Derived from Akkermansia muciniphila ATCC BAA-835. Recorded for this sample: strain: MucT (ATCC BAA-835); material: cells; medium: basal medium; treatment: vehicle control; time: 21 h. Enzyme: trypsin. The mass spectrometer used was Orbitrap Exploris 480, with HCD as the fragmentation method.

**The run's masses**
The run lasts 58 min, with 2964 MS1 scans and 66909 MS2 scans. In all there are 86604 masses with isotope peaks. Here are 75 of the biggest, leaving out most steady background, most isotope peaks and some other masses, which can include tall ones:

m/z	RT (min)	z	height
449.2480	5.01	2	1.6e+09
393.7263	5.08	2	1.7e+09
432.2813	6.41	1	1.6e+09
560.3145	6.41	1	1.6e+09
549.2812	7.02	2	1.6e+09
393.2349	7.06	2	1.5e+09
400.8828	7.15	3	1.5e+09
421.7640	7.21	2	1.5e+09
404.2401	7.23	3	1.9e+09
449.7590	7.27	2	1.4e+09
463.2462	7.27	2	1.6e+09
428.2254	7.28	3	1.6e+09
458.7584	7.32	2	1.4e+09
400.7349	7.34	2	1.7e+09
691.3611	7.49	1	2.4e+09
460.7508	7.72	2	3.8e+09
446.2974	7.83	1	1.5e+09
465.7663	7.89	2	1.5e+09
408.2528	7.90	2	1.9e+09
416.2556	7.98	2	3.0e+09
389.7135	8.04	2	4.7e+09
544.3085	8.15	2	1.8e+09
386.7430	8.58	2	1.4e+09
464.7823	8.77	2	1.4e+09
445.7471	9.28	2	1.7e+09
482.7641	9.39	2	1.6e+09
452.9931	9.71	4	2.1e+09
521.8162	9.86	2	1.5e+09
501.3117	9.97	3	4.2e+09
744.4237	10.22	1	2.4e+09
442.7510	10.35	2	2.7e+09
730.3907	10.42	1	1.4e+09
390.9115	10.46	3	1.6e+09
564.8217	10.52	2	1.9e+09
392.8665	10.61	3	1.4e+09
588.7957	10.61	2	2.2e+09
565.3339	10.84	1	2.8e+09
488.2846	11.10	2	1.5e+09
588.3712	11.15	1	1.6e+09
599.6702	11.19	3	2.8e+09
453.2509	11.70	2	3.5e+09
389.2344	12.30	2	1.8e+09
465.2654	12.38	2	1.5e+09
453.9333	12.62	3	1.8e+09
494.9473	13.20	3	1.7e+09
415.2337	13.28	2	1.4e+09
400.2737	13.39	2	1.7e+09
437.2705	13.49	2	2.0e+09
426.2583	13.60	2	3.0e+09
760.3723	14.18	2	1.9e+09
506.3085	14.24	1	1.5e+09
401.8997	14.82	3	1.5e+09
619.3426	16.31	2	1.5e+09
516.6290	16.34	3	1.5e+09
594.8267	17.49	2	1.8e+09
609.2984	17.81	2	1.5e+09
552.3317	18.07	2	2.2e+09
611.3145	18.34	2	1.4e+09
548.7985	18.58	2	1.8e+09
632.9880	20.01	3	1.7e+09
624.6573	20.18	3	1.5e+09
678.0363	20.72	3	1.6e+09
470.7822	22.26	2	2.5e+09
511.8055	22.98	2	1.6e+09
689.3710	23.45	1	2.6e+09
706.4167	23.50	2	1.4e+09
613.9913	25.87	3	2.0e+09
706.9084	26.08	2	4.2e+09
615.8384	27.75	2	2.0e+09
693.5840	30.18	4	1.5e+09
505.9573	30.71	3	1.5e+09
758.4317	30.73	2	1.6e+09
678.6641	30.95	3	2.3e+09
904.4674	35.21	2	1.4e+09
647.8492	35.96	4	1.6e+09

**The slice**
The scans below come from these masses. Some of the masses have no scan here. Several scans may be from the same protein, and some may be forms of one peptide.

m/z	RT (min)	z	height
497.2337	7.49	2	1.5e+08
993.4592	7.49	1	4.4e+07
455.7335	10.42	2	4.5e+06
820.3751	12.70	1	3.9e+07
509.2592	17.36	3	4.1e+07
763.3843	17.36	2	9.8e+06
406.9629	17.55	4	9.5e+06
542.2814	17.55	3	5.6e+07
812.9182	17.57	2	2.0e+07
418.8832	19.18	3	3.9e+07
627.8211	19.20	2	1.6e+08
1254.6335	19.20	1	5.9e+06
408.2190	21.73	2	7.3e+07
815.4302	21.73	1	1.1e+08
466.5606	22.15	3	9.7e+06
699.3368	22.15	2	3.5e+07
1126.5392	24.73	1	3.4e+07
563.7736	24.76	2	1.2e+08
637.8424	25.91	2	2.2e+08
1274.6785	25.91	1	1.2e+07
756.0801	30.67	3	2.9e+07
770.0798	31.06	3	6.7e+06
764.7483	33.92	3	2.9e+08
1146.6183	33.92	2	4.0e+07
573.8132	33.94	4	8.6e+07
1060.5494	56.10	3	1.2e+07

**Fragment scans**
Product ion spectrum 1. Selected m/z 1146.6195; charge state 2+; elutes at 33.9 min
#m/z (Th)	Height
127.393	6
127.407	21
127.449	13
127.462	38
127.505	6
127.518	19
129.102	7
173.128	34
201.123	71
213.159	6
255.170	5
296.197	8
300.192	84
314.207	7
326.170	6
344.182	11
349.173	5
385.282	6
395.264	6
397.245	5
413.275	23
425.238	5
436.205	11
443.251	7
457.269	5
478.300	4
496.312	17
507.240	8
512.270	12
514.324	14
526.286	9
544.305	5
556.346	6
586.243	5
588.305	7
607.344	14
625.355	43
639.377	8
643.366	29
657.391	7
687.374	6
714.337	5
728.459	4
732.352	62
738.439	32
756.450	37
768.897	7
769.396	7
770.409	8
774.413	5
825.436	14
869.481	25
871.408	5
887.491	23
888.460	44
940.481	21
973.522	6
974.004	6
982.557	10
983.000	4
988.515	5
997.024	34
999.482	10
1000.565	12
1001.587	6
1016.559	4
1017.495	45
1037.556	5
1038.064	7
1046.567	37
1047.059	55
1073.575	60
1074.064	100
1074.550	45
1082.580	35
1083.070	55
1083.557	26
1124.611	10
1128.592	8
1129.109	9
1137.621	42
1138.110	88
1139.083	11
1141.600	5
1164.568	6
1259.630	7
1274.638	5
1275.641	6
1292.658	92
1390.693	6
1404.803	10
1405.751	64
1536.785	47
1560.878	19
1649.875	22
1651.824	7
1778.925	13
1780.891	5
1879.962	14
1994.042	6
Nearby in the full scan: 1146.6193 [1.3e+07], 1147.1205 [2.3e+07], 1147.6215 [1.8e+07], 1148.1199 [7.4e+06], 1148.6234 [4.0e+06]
Plausible peptides:
#1 TVVLTELMIFKERPGAASSDK	secure
Assigned peaks:
y1-H2O 129.102
a2 173.128
b2 201.123
internal-VL 213.159
internal-VLT-H2O 296.197
b3 300.192
internal-VLT 314.207
internal-LTE-H2O 326.170
internal-LTE 344.182
y3 349.173
a4 385.282
b4-H2O 395.264
b4 413.275
y4 436.205
internal-VLTE 443.251
internal-LTEL 457.269
b5-H2O 496.312
y5 507.240
b5 514.324
b6-H2O 625.355
b6 643.366
y8-H2O 714.337
a7 728.459
y8 732.352
b7-H2O 738.439
b7 756.450
y14^2+ 768.897
y14^2+ isotope 769.396
y15^2+ 825.436
b8-H2O 869.481
b8 887.491
y9 888.460
y17^2+ 940.481
b9-H2O 982.557
y18-NH3^2+ 988.515
y18^2+ 997.024
y10-H2O 999.482
b9 1000.565
y10 1017.495
y19-H2O^2+ 1037.556
y19-H2O^2+ isotope 1038.064
y19^2+ 1046.567
y19^2+ isotope 1047.059
b20^2+ 1073.575
parent-H2O^2+ 1137.621
parent-NH3^2+ 1138.110
y12-H2O 1274.638
y12-NH3 1275.641
y12 1292.658
y13 1405.751
y14 1536.785
b13 1560.878
y15 1649.875
y16 1778.925
y17 1879.962

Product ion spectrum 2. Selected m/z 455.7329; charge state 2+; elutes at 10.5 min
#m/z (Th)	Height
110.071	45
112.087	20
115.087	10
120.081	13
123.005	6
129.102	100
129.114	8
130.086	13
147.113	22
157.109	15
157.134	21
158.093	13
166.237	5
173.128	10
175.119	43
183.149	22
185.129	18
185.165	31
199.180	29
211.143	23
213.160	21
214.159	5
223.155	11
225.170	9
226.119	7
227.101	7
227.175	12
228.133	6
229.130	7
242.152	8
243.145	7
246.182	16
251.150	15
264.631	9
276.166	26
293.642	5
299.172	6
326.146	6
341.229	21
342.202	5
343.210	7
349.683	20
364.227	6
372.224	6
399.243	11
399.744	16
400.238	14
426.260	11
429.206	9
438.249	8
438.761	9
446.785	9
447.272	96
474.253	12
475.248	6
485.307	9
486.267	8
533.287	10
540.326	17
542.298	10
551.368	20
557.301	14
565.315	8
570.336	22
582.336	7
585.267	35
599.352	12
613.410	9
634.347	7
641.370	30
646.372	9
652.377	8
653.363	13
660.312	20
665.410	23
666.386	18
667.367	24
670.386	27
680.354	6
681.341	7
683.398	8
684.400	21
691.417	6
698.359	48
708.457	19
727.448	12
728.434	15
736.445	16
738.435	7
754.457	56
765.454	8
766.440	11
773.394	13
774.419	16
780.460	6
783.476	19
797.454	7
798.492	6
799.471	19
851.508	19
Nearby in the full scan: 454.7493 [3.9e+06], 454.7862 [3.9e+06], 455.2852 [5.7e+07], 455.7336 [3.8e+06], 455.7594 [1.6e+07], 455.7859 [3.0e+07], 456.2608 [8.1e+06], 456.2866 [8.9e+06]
Plausible peptides:
#1 HLADMPAR	probable
Assigned peaks:
imm. H 110.071
imm. R-NH3 112.087
imm. R 129.114
y1-H2O 157.109
y1-NH3 158.093
y1 175.119
a2 223.155
y2-NH3 229.130
b2 251.150
y3 343.210
y4 474.253
y6 660.312
y7 773.394

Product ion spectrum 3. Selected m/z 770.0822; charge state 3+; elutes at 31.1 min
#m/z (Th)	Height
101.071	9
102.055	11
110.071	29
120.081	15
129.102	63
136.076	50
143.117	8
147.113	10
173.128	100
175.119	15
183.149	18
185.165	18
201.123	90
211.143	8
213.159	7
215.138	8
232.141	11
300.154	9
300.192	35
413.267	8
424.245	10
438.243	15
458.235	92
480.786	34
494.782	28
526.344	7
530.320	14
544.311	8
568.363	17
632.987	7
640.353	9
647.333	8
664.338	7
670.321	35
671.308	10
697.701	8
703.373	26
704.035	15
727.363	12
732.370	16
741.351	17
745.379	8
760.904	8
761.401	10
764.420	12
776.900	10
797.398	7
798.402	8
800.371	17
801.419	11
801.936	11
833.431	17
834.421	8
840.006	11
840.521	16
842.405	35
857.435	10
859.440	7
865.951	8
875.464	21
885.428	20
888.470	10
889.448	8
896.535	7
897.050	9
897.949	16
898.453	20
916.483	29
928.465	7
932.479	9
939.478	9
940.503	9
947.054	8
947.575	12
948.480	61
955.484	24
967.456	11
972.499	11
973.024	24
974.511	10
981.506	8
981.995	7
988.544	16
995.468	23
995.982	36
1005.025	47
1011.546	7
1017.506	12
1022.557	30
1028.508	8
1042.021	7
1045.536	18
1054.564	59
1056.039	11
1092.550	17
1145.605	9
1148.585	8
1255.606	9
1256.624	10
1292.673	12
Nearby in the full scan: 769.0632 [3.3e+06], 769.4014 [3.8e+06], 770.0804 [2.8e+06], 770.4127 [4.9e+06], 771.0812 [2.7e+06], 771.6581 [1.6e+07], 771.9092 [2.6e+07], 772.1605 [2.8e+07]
Against scan 1, this peptide measures about 16.00 Da heavier. Shared peaks include that scan's b2, b3, y9, y10 and y12. Moved by the same mass, divided by the ion's charge: scan 1's y14^2+ to 776.900, y15^2+ to 833.431, y17^2+ to 948.480, y18^2+ to 1005.025, y19^2+ to 1054.564.
Plausible peptides:
#1 TVVLTELM[Oxidation]IFKERPGAASSDK	secure
Assigned peaks:
imm. E 102.055
imm. F 120.081
y1-H2O 129.102
y1 147.113
a2 173.128
b2 201.123
b3 300.192
y13^2+ 703.373
y14^2+ 776.900
y15^2+ 833.431
y9 888.470
y16-NH3^2+ 889.448
y16^2+ 897.949
y16^2+ isotope 898.453
y17-CH4SO^2+ 916.483
y17-H2O^2+ 939.478
y17^2+ 948.480
y18-CH4SO^2+ 973.024
y18^2+ 1005.025
y10 1017.506
y19-CH4SO^2+ 1022.557
y19-H2O^2+ 1045.536
y19^2+ 1054.564
y11 1145.605
y12 1292.673

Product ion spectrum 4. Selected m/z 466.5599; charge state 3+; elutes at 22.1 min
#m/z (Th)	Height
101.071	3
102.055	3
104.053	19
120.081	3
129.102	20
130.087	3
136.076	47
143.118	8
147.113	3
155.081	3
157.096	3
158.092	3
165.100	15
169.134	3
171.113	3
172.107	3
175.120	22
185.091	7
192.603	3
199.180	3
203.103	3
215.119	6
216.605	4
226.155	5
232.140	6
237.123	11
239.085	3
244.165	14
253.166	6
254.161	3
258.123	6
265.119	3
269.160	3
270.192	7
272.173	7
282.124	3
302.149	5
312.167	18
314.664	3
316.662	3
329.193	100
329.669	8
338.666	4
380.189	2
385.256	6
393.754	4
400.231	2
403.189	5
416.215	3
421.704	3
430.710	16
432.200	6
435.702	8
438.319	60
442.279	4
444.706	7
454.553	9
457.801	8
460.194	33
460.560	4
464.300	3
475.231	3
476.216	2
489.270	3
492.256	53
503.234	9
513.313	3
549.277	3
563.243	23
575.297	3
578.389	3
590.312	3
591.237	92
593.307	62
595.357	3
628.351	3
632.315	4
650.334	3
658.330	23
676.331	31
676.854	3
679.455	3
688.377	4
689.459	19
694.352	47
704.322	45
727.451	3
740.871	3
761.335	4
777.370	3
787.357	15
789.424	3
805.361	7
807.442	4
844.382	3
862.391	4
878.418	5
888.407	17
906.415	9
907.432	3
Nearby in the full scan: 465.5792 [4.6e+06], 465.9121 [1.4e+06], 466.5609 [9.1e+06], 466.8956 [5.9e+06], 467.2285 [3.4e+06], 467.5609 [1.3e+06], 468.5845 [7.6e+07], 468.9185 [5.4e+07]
Plausible peptides:
#1 DRGMMLTTYPGR	secure
Assigned peaks:
imm. M 104.053
imm. Y 136.076
internal-PG 155.081
y1-NH3 158.092
y3^2+ 165.100
y1 175.120
internal-TT-H2O 185.091
internal-TT 203.103
y2 232.140
internal-TY-CO 237.123
internal-TY 265.119
y3-NH3 312.167
y3 329.193
b7^2+ 403.189
a4 432.200
b8-H2O^2+ 444.706
b4 460.194
parent-H2O^3+ 460.560
y4-NH3 475.231
y4 492.256
a5 563.243
y5-H2O 575.297
b5 591.237
y5 593.307
a6 676.331
y6 694.352
b6 704.322
a7 777.370
b7-H2O 787.357
y7-H2O 789.424
b7 805.361
y7 807.442
a8 878.418
b8-H2O 888.407
b8 906.415

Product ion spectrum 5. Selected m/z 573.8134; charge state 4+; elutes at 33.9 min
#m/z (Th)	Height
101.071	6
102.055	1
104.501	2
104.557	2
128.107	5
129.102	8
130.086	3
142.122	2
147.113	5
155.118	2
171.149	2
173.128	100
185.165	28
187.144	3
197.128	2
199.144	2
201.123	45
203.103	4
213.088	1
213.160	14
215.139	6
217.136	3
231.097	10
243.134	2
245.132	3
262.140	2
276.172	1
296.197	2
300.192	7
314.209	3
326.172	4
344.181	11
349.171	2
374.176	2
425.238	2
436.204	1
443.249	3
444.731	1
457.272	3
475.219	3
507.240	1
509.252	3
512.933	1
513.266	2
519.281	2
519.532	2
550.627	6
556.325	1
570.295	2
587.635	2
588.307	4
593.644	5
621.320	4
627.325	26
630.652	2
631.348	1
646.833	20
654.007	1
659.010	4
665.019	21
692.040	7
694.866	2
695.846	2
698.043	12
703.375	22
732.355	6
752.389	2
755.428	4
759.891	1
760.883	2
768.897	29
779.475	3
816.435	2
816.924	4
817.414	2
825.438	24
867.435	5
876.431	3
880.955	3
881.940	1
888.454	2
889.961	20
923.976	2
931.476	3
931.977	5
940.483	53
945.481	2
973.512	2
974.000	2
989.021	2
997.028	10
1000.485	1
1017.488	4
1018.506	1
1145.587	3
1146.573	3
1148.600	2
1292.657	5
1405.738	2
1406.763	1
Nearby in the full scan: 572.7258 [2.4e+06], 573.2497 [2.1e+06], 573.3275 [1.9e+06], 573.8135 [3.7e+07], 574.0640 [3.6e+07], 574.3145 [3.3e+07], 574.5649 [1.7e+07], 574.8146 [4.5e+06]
The same neutral mass as scan 1, at another charge and at about the same time. Recurring here: scan 1's y9, y10, y12, y13, y14^2+, y15^2+, y17^2+ and y18^2+.
Plausible peptides:
#1 TVVLTELMIFKERPGAASSDK	secure
Assigned peaks:
imm. E 102.055
y1-H2O 129.102
y1-NH3 130.086
y1 147.113
internal-VV-CO 171.149
a2 173.128
internal-VL-CO 185.165
internal-LT-CO 187.144
internal-LT-H2O 197.128
internal-VV 199.144
b2 201.123
internal-TE-CO 203.103
internal-TE-H2O 213.088
internal-VL 213.160
internal-LT 215.139
internal-LM-CO 217.136
internal-TE 231.097
internal-EL 243.134
internal-LM 245.132
y2 262.140
internal-FK 276.172
internal-VLT-H2O 296.197
b3 300.192
internal-VLT 314.209
internal-LTE-H2O 326.172
internal-LTE 344.181
y3 349.171
internal-ELM 374.176
y4 436.204
internal-VLTE 443.249
y9^2+ 444.731
internal-TELM 475.219
y5 507.240
y10^2+ 509.252
y14^3+ 512.933
y14^3+ isotope 513.266
y15^3+ 550.627
y16^3+ 593.644
y17^3+ 627.325
y12^2+ 646.833
y18^3+ 665.019
y13-NH3^2+ 694.866
y19^3+ 698.043
y13^2+ 703.375
y8 732.355
y14-H2O^2+ 759.891
y14^2+ 768.897
y15-H2O^2+ 816.435
y15-NH3^2+ 816.924
y15^2+ 825.438
y16-H2O^2+ 880.955
y9 888.454
y16^2+ 889.961
y17-H2O^2+ 931.476
y17-NH3^2+ 931.977
y17^2+ 940.483
y18^2+ 997.028
y10 1017.488
y11 1145.587
y12 1292.657
y13 1405.738

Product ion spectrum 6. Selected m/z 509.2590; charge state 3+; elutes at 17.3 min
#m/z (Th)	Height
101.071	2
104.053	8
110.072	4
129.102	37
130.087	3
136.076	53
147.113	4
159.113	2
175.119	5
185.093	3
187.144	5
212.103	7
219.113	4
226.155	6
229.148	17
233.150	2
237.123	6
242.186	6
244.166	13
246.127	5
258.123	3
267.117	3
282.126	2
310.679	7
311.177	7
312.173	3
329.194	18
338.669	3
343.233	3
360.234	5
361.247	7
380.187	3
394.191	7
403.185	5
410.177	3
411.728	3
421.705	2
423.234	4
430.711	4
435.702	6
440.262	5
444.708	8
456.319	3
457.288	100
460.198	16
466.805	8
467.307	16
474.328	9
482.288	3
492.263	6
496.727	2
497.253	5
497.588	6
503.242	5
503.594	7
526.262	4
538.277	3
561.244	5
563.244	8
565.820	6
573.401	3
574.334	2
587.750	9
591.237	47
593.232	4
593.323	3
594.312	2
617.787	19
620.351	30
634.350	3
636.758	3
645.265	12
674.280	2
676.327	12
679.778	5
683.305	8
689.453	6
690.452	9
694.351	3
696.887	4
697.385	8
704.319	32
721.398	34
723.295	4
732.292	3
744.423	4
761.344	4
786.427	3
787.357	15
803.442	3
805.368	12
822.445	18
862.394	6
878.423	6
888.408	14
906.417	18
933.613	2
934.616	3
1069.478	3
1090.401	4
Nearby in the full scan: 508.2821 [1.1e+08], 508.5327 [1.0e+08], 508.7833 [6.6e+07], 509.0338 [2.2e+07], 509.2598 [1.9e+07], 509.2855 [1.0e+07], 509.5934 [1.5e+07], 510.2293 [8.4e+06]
Relative to scan 4, the neutral mass is about 128.10 Da heavier. Shared peaks include that scan's b4, b5, b6, b7, b7^2+ and b8. Moved by the same mass, divided by the ion's charge: scan 4's y2 to 360.234 (y3 here), y3 to 457.288 (y4 here), y3^2+ to 229.148 (y4^2+ here), y4 to 620.351 (y5 here), y5 to 721.398 (y6 here).
Plausible peptides:
#1 DRGMMLTTYPGRK	secure
Assigned peaks:
imm. M 104.053
y1-H2O 129.102
y1-NH3 130.087
imm. Y 136.076
y1 147.113
y4^2+ 229.148
y5^2+ 310.679
y3 360.234
b7^2+ 403.185
y7^2+ 411.728
y4-NH3 440.262
b8-H2O^2+ 444.708
y4 457.288
b4 460.198
a5 563.244
b5 591.237
y5 620.351
a6 676.327
b6 704.319
y6 721.398
b7-H2O 787.357
b7 805.368
y7 822.445
a8 878.423
b8-H2O 888.408
b8 906.417
b9 1069.478

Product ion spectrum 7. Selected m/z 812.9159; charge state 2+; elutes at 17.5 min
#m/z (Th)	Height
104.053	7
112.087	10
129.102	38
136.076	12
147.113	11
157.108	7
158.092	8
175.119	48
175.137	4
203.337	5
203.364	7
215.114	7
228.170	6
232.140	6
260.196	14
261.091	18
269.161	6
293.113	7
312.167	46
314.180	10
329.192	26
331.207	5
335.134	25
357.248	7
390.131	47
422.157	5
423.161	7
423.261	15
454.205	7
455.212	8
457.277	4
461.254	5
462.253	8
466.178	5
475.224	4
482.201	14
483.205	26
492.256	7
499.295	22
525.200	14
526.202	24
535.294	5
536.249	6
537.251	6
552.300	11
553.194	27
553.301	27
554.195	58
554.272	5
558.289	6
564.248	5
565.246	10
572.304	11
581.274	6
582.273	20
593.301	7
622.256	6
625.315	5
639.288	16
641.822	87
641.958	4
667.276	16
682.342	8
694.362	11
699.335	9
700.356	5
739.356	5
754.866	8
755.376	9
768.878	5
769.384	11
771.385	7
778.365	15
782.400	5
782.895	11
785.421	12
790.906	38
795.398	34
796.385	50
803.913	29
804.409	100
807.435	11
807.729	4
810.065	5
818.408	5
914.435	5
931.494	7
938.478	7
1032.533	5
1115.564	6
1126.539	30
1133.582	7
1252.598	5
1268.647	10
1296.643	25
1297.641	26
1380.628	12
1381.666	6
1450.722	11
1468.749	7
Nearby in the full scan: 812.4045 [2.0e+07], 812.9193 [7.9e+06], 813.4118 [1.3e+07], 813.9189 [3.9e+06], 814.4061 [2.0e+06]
Relative to scan 4, the neutral mass is about 227.16 Da heavier. Recurring here: that scan's y1, y2, y3, y4, y5 and y7. Moved by the same mass: scan 4's b5 to 818.408 (b7 here), b6 to 931.494 (b8 here), b7 to 1032.533 (b9 here), b8 to 1133.582 (b10 here).
Plausible peptides:
#1 VKDRGMMLTTYPGR	secure
Assigned peaks:
imm. M 104.053
imm. R-NH3 112.087
imm. Y 136.076
y1-H2O 157.108
y1-NH3 158.092
y1 175.119
y2-NH3 215.114
b2 228.170
y2 232.140
y3-NH3 312.167
y3 329.192
y4-NH3 475.224
y4 492.256
b4 499.295
b10-H2O^2+ 558.289
y5 593.301
y11^2+ 641.822
y12^2+ 699.335
y13-NH3^2+ 754.866
parent-H2O^2+ 803.913
parent-NH3^2+ 804.409
y7 807.435
b7 818.408
b8 931.494
y8 938.478
b9 1032.533
b10-H2O 1115.564
y10 1126.539
b10 1133.582
a11 1268.647
b11 1296.643
b11 isotope 1297.641
y12-NH3 1380.628
b13 1450.722

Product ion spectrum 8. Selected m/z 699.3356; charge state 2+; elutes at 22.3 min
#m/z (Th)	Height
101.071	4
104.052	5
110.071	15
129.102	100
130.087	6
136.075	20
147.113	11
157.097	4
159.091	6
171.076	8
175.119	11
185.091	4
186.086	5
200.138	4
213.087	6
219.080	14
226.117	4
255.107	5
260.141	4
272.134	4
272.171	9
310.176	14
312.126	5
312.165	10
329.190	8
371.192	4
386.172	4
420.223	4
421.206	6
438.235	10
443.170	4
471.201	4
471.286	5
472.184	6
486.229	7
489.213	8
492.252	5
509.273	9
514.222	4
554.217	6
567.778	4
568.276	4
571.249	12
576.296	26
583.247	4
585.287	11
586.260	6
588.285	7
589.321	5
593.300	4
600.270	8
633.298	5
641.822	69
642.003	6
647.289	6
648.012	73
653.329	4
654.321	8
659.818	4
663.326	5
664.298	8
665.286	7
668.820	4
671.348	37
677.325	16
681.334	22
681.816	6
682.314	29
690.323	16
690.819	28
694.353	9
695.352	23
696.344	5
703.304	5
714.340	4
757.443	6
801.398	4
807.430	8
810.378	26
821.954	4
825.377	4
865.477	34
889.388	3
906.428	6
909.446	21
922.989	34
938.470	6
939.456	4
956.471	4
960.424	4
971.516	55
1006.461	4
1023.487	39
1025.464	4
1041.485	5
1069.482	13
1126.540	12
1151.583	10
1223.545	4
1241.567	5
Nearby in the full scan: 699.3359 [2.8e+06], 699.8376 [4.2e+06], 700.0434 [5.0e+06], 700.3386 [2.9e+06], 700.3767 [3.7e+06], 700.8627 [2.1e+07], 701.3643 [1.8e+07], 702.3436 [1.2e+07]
The same neutral mass as scan 4, in a different charge state and at about the same time. The peaks in common include scan 4's b8, y1, y3, y4, y5, y6 and y7.
Plausible peptides:
#1 DRGMMLTTYPGR	secure
Assigned peaks:
imm. M 104.052
imm. Y 136.075
y1 175.119
b2-NH3 255.107
b2 272.134
b3-NH3 312.126
y3-NH3 312.165
y3 329.190
b4-NH3 443.170
y4 492.252
y5 593.300
y11-NH3^2+ 633.298
y11^2+ 641.822
y6-NH3 677.325
parent-H2O^2+ 690.323
parent-NH3^2+ 690.819
y6 694.353
y7 807.430
b8-NH3 889.388
b8 906.428
y8 938.470
a9 1041.485
b9 1069.482
y10 1126.540
b11 1223.545

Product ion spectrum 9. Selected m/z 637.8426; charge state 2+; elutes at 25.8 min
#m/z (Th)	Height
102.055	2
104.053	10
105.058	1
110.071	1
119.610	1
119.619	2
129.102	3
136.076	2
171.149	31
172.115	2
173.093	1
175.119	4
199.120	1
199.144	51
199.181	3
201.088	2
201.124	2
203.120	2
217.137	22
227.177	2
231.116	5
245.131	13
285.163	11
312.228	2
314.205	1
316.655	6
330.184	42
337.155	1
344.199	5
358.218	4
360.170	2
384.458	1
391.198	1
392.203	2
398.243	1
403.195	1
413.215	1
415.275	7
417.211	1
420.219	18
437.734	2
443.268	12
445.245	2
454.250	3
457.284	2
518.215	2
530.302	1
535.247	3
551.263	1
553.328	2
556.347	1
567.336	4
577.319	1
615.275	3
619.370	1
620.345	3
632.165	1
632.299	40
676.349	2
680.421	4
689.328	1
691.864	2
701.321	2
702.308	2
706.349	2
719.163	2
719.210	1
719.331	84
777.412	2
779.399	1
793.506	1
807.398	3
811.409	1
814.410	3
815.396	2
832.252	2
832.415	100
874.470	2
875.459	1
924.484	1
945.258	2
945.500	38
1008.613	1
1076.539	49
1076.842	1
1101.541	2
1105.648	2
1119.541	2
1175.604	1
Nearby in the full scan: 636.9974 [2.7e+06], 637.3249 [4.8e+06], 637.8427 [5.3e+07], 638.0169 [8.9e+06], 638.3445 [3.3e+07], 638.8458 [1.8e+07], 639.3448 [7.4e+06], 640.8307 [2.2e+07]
Plausible peptides:
#1 VVMIISPDSTGR	secure
Assigned peaks:
imm. M 104.053
a2 171.149
y1 175.119
b2 199.144
internal-II-CO 199.181
internal-IS 201.124
internal-VM-CO 203.120
internal-MI-CO 217.137
internal-II 227.177
internal-VM 231.116
internal-MI 245.131
internal-IIS 314.205
y6^2+ 316.655
b3 330.184
internal-VMI 344.199
internal-MII 358.218
y7^2+ 360.170
y4-NH3 403.195
a4 415.275
y4 420.219
b4 443.268
internal-MIIS 445.245
internal-VMII 457.284
y5-NH3 518.215
y5 535.247
b5 556.347
y6-NH3 615.275
y6 632.299
y7-H2O 701.321
y7-NH3 702.308
y7 719.331
y8-H2O 814.410
y8-NH3 815.396
y8 832.415
b9-H2O 924.484
y9 945.500
y10 1076.539
y11 1175.604
Likely interfering peptide: SRGIYETPGGTILLAAHR, 3+, precursor 638.02. Ions: y4 454.250, y5 567.336, y6 680.421, b6 706.349, y7 793.506, b7 807.398, y11 1105.648, b11 1119.541

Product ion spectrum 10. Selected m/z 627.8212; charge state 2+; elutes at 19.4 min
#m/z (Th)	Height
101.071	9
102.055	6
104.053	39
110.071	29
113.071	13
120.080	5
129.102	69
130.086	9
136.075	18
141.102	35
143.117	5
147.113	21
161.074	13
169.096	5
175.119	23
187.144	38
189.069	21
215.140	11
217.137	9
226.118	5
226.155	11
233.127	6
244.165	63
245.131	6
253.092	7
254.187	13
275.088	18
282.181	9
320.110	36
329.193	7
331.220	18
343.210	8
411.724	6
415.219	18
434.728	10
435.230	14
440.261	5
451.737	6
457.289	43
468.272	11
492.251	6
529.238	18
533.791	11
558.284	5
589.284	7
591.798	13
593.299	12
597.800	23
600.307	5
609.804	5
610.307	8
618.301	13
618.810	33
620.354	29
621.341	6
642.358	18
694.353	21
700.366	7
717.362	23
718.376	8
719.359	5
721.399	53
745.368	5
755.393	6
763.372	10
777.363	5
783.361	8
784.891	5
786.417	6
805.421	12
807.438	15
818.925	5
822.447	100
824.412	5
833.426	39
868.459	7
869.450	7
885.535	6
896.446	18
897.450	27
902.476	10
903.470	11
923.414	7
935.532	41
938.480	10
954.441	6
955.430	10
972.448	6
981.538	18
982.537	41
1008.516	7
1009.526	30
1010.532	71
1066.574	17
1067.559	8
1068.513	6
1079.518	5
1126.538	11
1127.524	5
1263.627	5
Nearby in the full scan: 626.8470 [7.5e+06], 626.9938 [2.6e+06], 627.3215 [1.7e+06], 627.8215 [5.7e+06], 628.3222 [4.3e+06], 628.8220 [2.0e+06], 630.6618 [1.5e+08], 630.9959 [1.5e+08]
Compared with scan 6, the neutral mass is about 271.13 Da lighter. Shared peaks include that scan's y1, y4, y5, y6, y7 and y7^2+. Shifted by that mass: scan 6's b4 to 189.069 (b2 here), b5 to 320.110 (b3 here).
Plausible peptides:
#1 GMMLTTYPGRK	secure
Assigned peaks:
imm. M 104.053
y1-H2O 129.102
y1-NH3 130.086
imm. Y 136.075
y1 147.113
a2 161.074
b2 189.069
b3 320.110
y3-NH3 343.210
y7^2+ 411.724
y4-NH3 440.261
y4 457.289
y8^2+ 468.272
y9^2+ 533.791
parent-H2O^2+ 618.810
y5 620.354
y6 721.399
y7-NH3 805.421
y7 822.447
y8 935.532
y9 1066.574

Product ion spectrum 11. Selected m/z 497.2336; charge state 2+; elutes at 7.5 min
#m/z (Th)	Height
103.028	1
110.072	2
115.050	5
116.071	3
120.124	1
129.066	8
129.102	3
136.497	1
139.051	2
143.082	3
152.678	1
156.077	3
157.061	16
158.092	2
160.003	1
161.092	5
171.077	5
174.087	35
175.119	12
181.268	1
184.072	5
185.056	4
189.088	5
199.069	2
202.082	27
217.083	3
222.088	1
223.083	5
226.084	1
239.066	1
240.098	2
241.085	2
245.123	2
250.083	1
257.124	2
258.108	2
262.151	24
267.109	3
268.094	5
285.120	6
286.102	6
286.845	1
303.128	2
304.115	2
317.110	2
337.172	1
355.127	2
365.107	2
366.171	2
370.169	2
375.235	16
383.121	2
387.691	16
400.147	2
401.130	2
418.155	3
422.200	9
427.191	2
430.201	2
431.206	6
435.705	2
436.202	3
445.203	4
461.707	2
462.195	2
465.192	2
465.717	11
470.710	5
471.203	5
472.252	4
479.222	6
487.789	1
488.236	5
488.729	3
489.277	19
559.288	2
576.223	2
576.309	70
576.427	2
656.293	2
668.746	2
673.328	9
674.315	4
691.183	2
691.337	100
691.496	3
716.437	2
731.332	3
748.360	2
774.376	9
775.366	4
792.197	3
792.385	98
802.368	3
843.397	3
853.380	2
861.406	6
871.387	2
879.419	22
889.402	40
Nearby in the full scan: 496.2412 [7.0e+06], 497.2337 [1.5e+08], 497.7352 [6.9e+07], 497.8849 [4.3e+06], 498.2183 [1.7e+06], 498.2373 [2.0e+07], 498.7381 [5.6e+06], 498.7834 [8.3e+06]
Plausible peptides:
#1 NSTDSNISR	secure
Assigned peaks:
y1-NH3 158.092
internal-ST-CO 161.092
internal-ST-H2O 171.077
a2 174.087
y1 175.119
b2-H2O 184.072
b2-NH3 185.056
internal-ST 189.088
internal-TD-H2O 199.069
b2 202.082
internal-TD 217.083
y2-NH3 245.123
y2 262.151
b3-H2O 285.120
b3-NH3 286.102
b3 303.128
internal-STD 304.115
internal-DSN 317.110
y3 375.235
y7-H2O^2+ 387.691
b4-H2O 400.147
b4-NH3 401.130
b4 418.155
y8-H2O^2+ 431.206
y4-NH3 472.252
y4 489.277
y5-NH3 559.288
y5 576.309
y6-H2O 673.328
y6-NH3 674.315
y6 691.337
y7-H2O 774.376
y7 792.385
y8-H2O 861.406
y8 879.419

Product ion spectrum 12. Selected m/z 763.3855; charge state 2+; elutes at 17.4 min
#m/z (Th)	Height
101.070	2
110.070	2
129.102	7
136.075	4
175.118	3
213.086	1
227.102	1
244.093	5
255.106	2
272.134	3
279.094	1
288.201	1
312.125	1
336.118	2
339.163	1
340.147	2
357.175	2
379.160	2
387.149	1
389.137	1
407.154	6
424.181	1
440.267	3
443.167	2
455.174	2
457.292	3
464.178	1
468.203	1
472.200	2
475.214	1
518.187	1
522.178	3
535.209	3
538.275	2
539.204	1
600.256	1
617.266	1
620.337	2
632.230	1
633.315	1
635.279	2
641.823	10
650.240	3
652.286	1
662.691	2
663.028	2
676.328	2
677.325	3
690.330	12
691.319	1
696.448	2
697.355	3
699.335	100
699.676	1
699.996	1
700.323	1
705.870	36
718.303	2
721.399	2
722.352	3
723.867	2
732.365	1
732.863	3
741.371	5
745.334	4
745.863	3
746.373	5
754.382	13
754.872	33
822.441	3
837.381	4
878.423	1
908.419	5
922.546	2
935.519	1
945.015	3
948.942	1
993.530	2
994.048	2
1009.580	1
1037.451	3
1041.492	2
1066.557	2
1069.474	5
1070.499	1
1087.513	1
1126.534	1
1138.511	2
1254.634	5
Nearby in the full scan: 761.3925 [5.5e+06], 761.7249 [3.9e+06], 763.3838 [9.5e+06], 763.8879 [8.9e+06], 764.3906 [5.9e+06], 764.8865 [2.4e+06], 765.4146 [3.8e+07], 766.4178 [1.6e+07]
The same neutral mass as scan 6, at another charge and at about the same time. The peaks in common include that scan's b9, y4, y6 and y7.
Plausible peptides:
#1 DRGMMLTTYPGRK	secure
Assigned peaks:
y1-H2O 129.102
imm. Y 136.075
b2-NH3 255.106
b2 272.134
b3-NH3 312.125
y4-NH3 440.267
b4-NH3 443.167
y4 457.292
b12^2+ 690.330
y12-NH3^2+ 697.355
y12^2+ 705.870
y6 721.399
parent-H2O^2+ 754.382
parent-NH3^2+ 754.872
y7 822.441
y8 935.519
y9 1066.557
b9 1069.474
y11 1254.634

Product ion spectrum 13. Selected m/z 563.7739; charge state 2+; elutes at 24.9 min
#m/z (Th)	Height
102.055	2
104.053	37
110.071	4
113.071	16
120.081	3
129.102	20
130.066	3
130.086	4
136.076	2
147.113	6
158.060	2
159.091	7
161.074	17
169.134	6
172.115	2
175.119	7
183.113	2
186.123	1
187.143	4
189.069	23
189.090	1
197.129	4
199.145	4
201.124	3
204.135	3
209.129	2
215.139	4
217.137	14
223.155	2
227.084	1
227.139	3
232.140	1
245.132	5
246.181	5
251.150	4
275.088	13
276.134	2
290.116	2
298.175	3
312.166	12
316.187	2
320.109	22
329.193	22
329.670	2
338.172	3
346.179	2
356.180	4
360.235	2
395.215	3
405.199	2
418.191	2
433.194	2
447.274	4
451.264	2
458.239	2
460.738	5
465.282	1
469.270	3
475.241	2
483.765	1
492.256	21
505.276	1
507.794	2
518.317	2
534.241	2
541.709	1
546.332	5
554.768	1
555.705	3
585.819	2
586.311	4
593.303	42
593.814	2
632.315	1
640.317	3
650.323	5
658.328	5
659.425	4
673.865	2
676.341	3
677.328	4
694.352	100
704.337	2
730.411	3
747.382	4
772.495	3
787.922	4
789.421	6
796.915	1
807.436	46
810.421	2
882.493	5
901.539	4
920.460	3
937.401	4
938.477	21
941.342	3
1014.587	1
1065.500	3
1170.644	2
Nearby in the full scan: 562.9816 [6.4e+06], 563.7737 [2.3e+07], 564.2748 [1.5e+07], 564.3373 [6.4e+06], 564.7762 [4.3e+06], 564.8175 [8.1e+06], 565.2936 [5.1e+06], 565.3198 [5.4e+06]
Relative to scan 10, the neutral mass is about 128.09 Da lighter. The peaks in common include scan 10's b2 and b3. Moved by the same mass: that scan's y4 to 329.193 (y3 here), y5 to 492.256 (y4 here), y6 to 593.303 (y5 here), y7 to 694.352 (y6 here), y8 to 807.436 (y7 here).
Plausible peptides:
#1 GMMLTTYPGR	secure
Assigned peaks:
imm. M 104.053
imm. Y 136.076
a2 161.074
y1 175.119
internal-LT-CO 187.143
b2 189.069
internal-LT-H2O 197.129
internal-LT 215.139
internal-ML-CO 217.137
y2 232.140
internal-ML 245.132
internal-LTT-H2O 298.175
y3-NH3 312.166
internal-LTT 316.187
b3 320.109
y3 329.193
internal-MLT 346.179
y7-H2O^2+ 395.215
a4 405.199
b4 433.194
y8-H2O^2+ 460.738
y4 492.256
b5 534.241
parent-H2O^2+ 554.768
y5 593.303
y6-H2O 676.341
y6-NH3 677.328
y6 694.352
y7-H2O 789.421
y7 807.436
y8-H2O 920.460
y8 938.477

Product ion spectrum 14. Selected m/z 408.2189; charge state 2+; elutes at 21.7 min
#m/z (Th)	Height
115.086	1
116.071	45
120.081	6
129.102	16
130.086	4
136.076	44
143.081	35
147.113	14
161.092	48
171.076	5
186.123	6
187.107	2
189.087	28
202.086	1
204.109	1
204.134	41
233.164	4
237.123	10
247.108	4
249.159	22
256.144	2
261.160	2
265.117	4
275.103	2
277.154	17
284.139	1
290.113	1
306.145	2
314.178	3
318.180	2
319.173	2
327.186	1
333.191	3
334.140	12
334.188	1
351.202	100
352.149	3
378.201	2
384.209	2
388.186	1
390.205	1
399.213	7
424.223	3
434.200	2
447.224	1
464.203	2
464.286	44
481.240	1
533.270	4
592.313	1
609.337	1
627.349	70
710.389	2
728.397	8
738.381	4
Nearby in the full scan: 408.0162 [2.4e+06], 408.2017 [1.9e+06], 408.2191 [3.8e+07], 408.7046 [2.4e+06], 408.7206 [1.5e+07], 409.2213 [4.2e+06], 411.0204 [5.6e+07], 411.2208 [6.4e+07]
Plausible peptides:
#1 STYIFGK	secure
Assigned peaks:
imm. F 120.081
y1-H2O 129.102
y1-NH3 130.086
imm. Y 136.076
y1 147.113
a2 161.092
b2-H2O 171.076
y2-H2O 186.123
y2-NH3 187.107
b2 189.087
y2 204.134
internal-IF-CO 233.164
internal-TY-CO 237.123
internal-TY-H2O 247.108
internal-YI-CO 249.159
internal-IF 261.160
internal-TY 265.117
internal-YI 277.154
y5^2+ 314.178
internal-IFG 318.180
y3-H2O 333.191
b3-H2O 334.140
y3 351.202
b3 352.149
internal-TYI 378.201
parent-H2O^2+ 399.213
internal-YIF 424.223
b4-H2O 447.224
y4 464.286
y5 627.349
y6-H2O 710.389
y6 728.397

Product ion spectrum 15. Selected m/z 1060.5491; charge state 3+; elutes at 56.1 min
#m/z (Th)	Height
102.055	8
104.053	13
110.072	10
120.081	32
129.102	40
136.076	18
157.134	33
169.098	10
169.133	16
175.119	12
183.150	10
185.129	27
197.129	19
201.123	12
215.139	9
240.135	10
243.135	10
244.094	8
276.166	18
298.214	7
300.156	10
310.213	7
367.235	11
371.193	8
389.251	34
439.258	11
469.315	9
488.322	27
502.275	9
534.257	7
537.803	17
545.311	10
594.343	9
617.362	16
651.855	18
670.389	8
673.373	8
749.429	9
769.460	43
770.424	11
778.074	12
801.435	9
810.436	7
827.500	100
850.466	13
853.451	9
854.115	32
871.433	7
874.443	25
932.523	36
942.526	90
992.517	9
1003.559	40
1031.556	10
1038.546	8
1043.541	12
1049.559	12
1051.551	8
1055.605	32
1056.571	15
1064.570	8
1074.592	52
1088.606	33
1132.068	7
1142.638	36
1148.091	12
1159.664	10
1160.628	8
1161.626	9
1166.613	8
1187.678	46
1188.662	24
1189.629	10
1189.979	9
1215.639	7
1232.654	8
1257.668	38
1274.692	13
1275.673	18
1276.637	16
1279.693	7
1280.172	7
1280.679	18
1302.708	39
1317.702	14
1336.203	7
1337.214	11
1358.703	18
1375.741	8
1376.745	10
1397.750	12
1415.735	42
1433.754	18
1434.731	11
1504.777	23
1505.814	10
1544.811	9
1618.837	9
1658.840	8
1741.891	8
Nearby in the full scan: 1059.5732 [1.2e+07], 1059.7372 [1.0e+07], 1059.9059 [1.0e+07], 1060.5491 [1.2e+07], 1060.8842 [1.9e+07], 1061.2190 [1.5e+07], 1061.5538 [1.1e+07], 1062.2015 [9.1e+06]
Plausible peptides: unknown

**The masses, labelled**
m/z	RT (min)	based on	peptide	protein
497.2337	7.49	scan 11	NSTDSNISR	Uncharacterized protein (B2ULX4)
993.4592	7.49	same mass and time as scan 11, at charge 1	NSTDSNISR	Uncharacterized protein (B2ULX4)
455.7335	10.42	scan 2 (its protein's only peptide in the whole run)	HLADMPAR	cas1 (rests on one peptide)
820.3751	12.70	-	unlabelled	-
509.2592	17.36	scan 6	DRGMMLTTYPGRK	Uncharacterized protein (B2ULX4)
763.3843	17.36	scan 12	DRGMMLTTYPGRK	Uncharacterized protein (B2ULX4)
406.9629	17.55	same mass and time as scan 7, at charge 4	VKDRGMMLTTYPGR	Uncharacterized protein (B2ULX4)
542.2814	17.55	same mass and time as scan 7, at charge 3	VKDRGMMLTTYPGR	Uncharacterized protein (B2ULX4)
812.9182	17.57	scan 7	VKDRGMMLTTYPGR	Uncharacterized protein (B2ULX4)
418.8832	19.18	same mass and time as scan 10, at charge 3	GMMLTTYPGRK	Uncharacterized protein (B2ULX4)
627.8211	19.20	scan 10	GMMLTTYPGRK	Uncharacterized protein (B2ULX4)
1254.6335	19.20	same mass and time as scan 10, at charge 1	GMMLTTYPGRK	Uncharacterized protein (B2ULX4)
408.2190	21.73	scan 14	STYIFGK	Uncharacterized protein (B2ULX4)
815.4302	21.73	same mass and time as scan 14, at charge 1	STYIFGK	Uncharacterized protein (B2ULX4)
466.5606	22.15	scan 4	DRGMMLTTYPGR	Uncharacterized protein (B2ULX4)
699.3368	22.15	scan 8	DRGMMLTTYPGR	Uncharacterized protein (B2ULX4)
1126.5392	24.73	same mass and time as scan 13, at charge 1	GMMLTTYPGR	Uncharacterized protein (B2ULX4)
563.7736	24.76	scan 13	GMMLTTYPGR	Uncharacterized protein (B2ULX4)
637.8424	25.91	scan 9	VVMIISPDSTGR	Uncharacterized protein (B2ULX4)
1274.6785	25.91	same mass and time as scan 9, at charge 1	VVMIISPDSTGR	Uncharacterized protein (B2ULX4)
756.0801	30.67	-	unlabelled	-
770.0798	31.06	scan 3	TVVLTELM[Oxidation]IFKERPGAASSDK	Uncharacterized protein (B2ULX4)
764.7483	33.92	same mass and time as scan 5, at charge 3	TVVLTELMIFKERPGAASSDK	Uncharacterized protein (B2ULX4)
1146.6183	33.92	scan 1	TVVLTELMIFKERPGAASSDK	Uncharacterized protein (B2ULX4)
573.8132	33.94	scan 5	TVVLTELMIFKERPGAASSDK	Uncharacterized protein (B2ULX4)
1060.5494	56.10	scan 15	unlabelled	-

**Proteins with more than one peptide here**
- Scans 1, 3, 4, 5, 6, 7, 8, 9, 10, 11, 12, 13 and 14: 9 peptides of Uncharacterized protein (Amuc_0174, B2ULX4). These scans cover residues 203-218 and 238-285 of its 285 residues.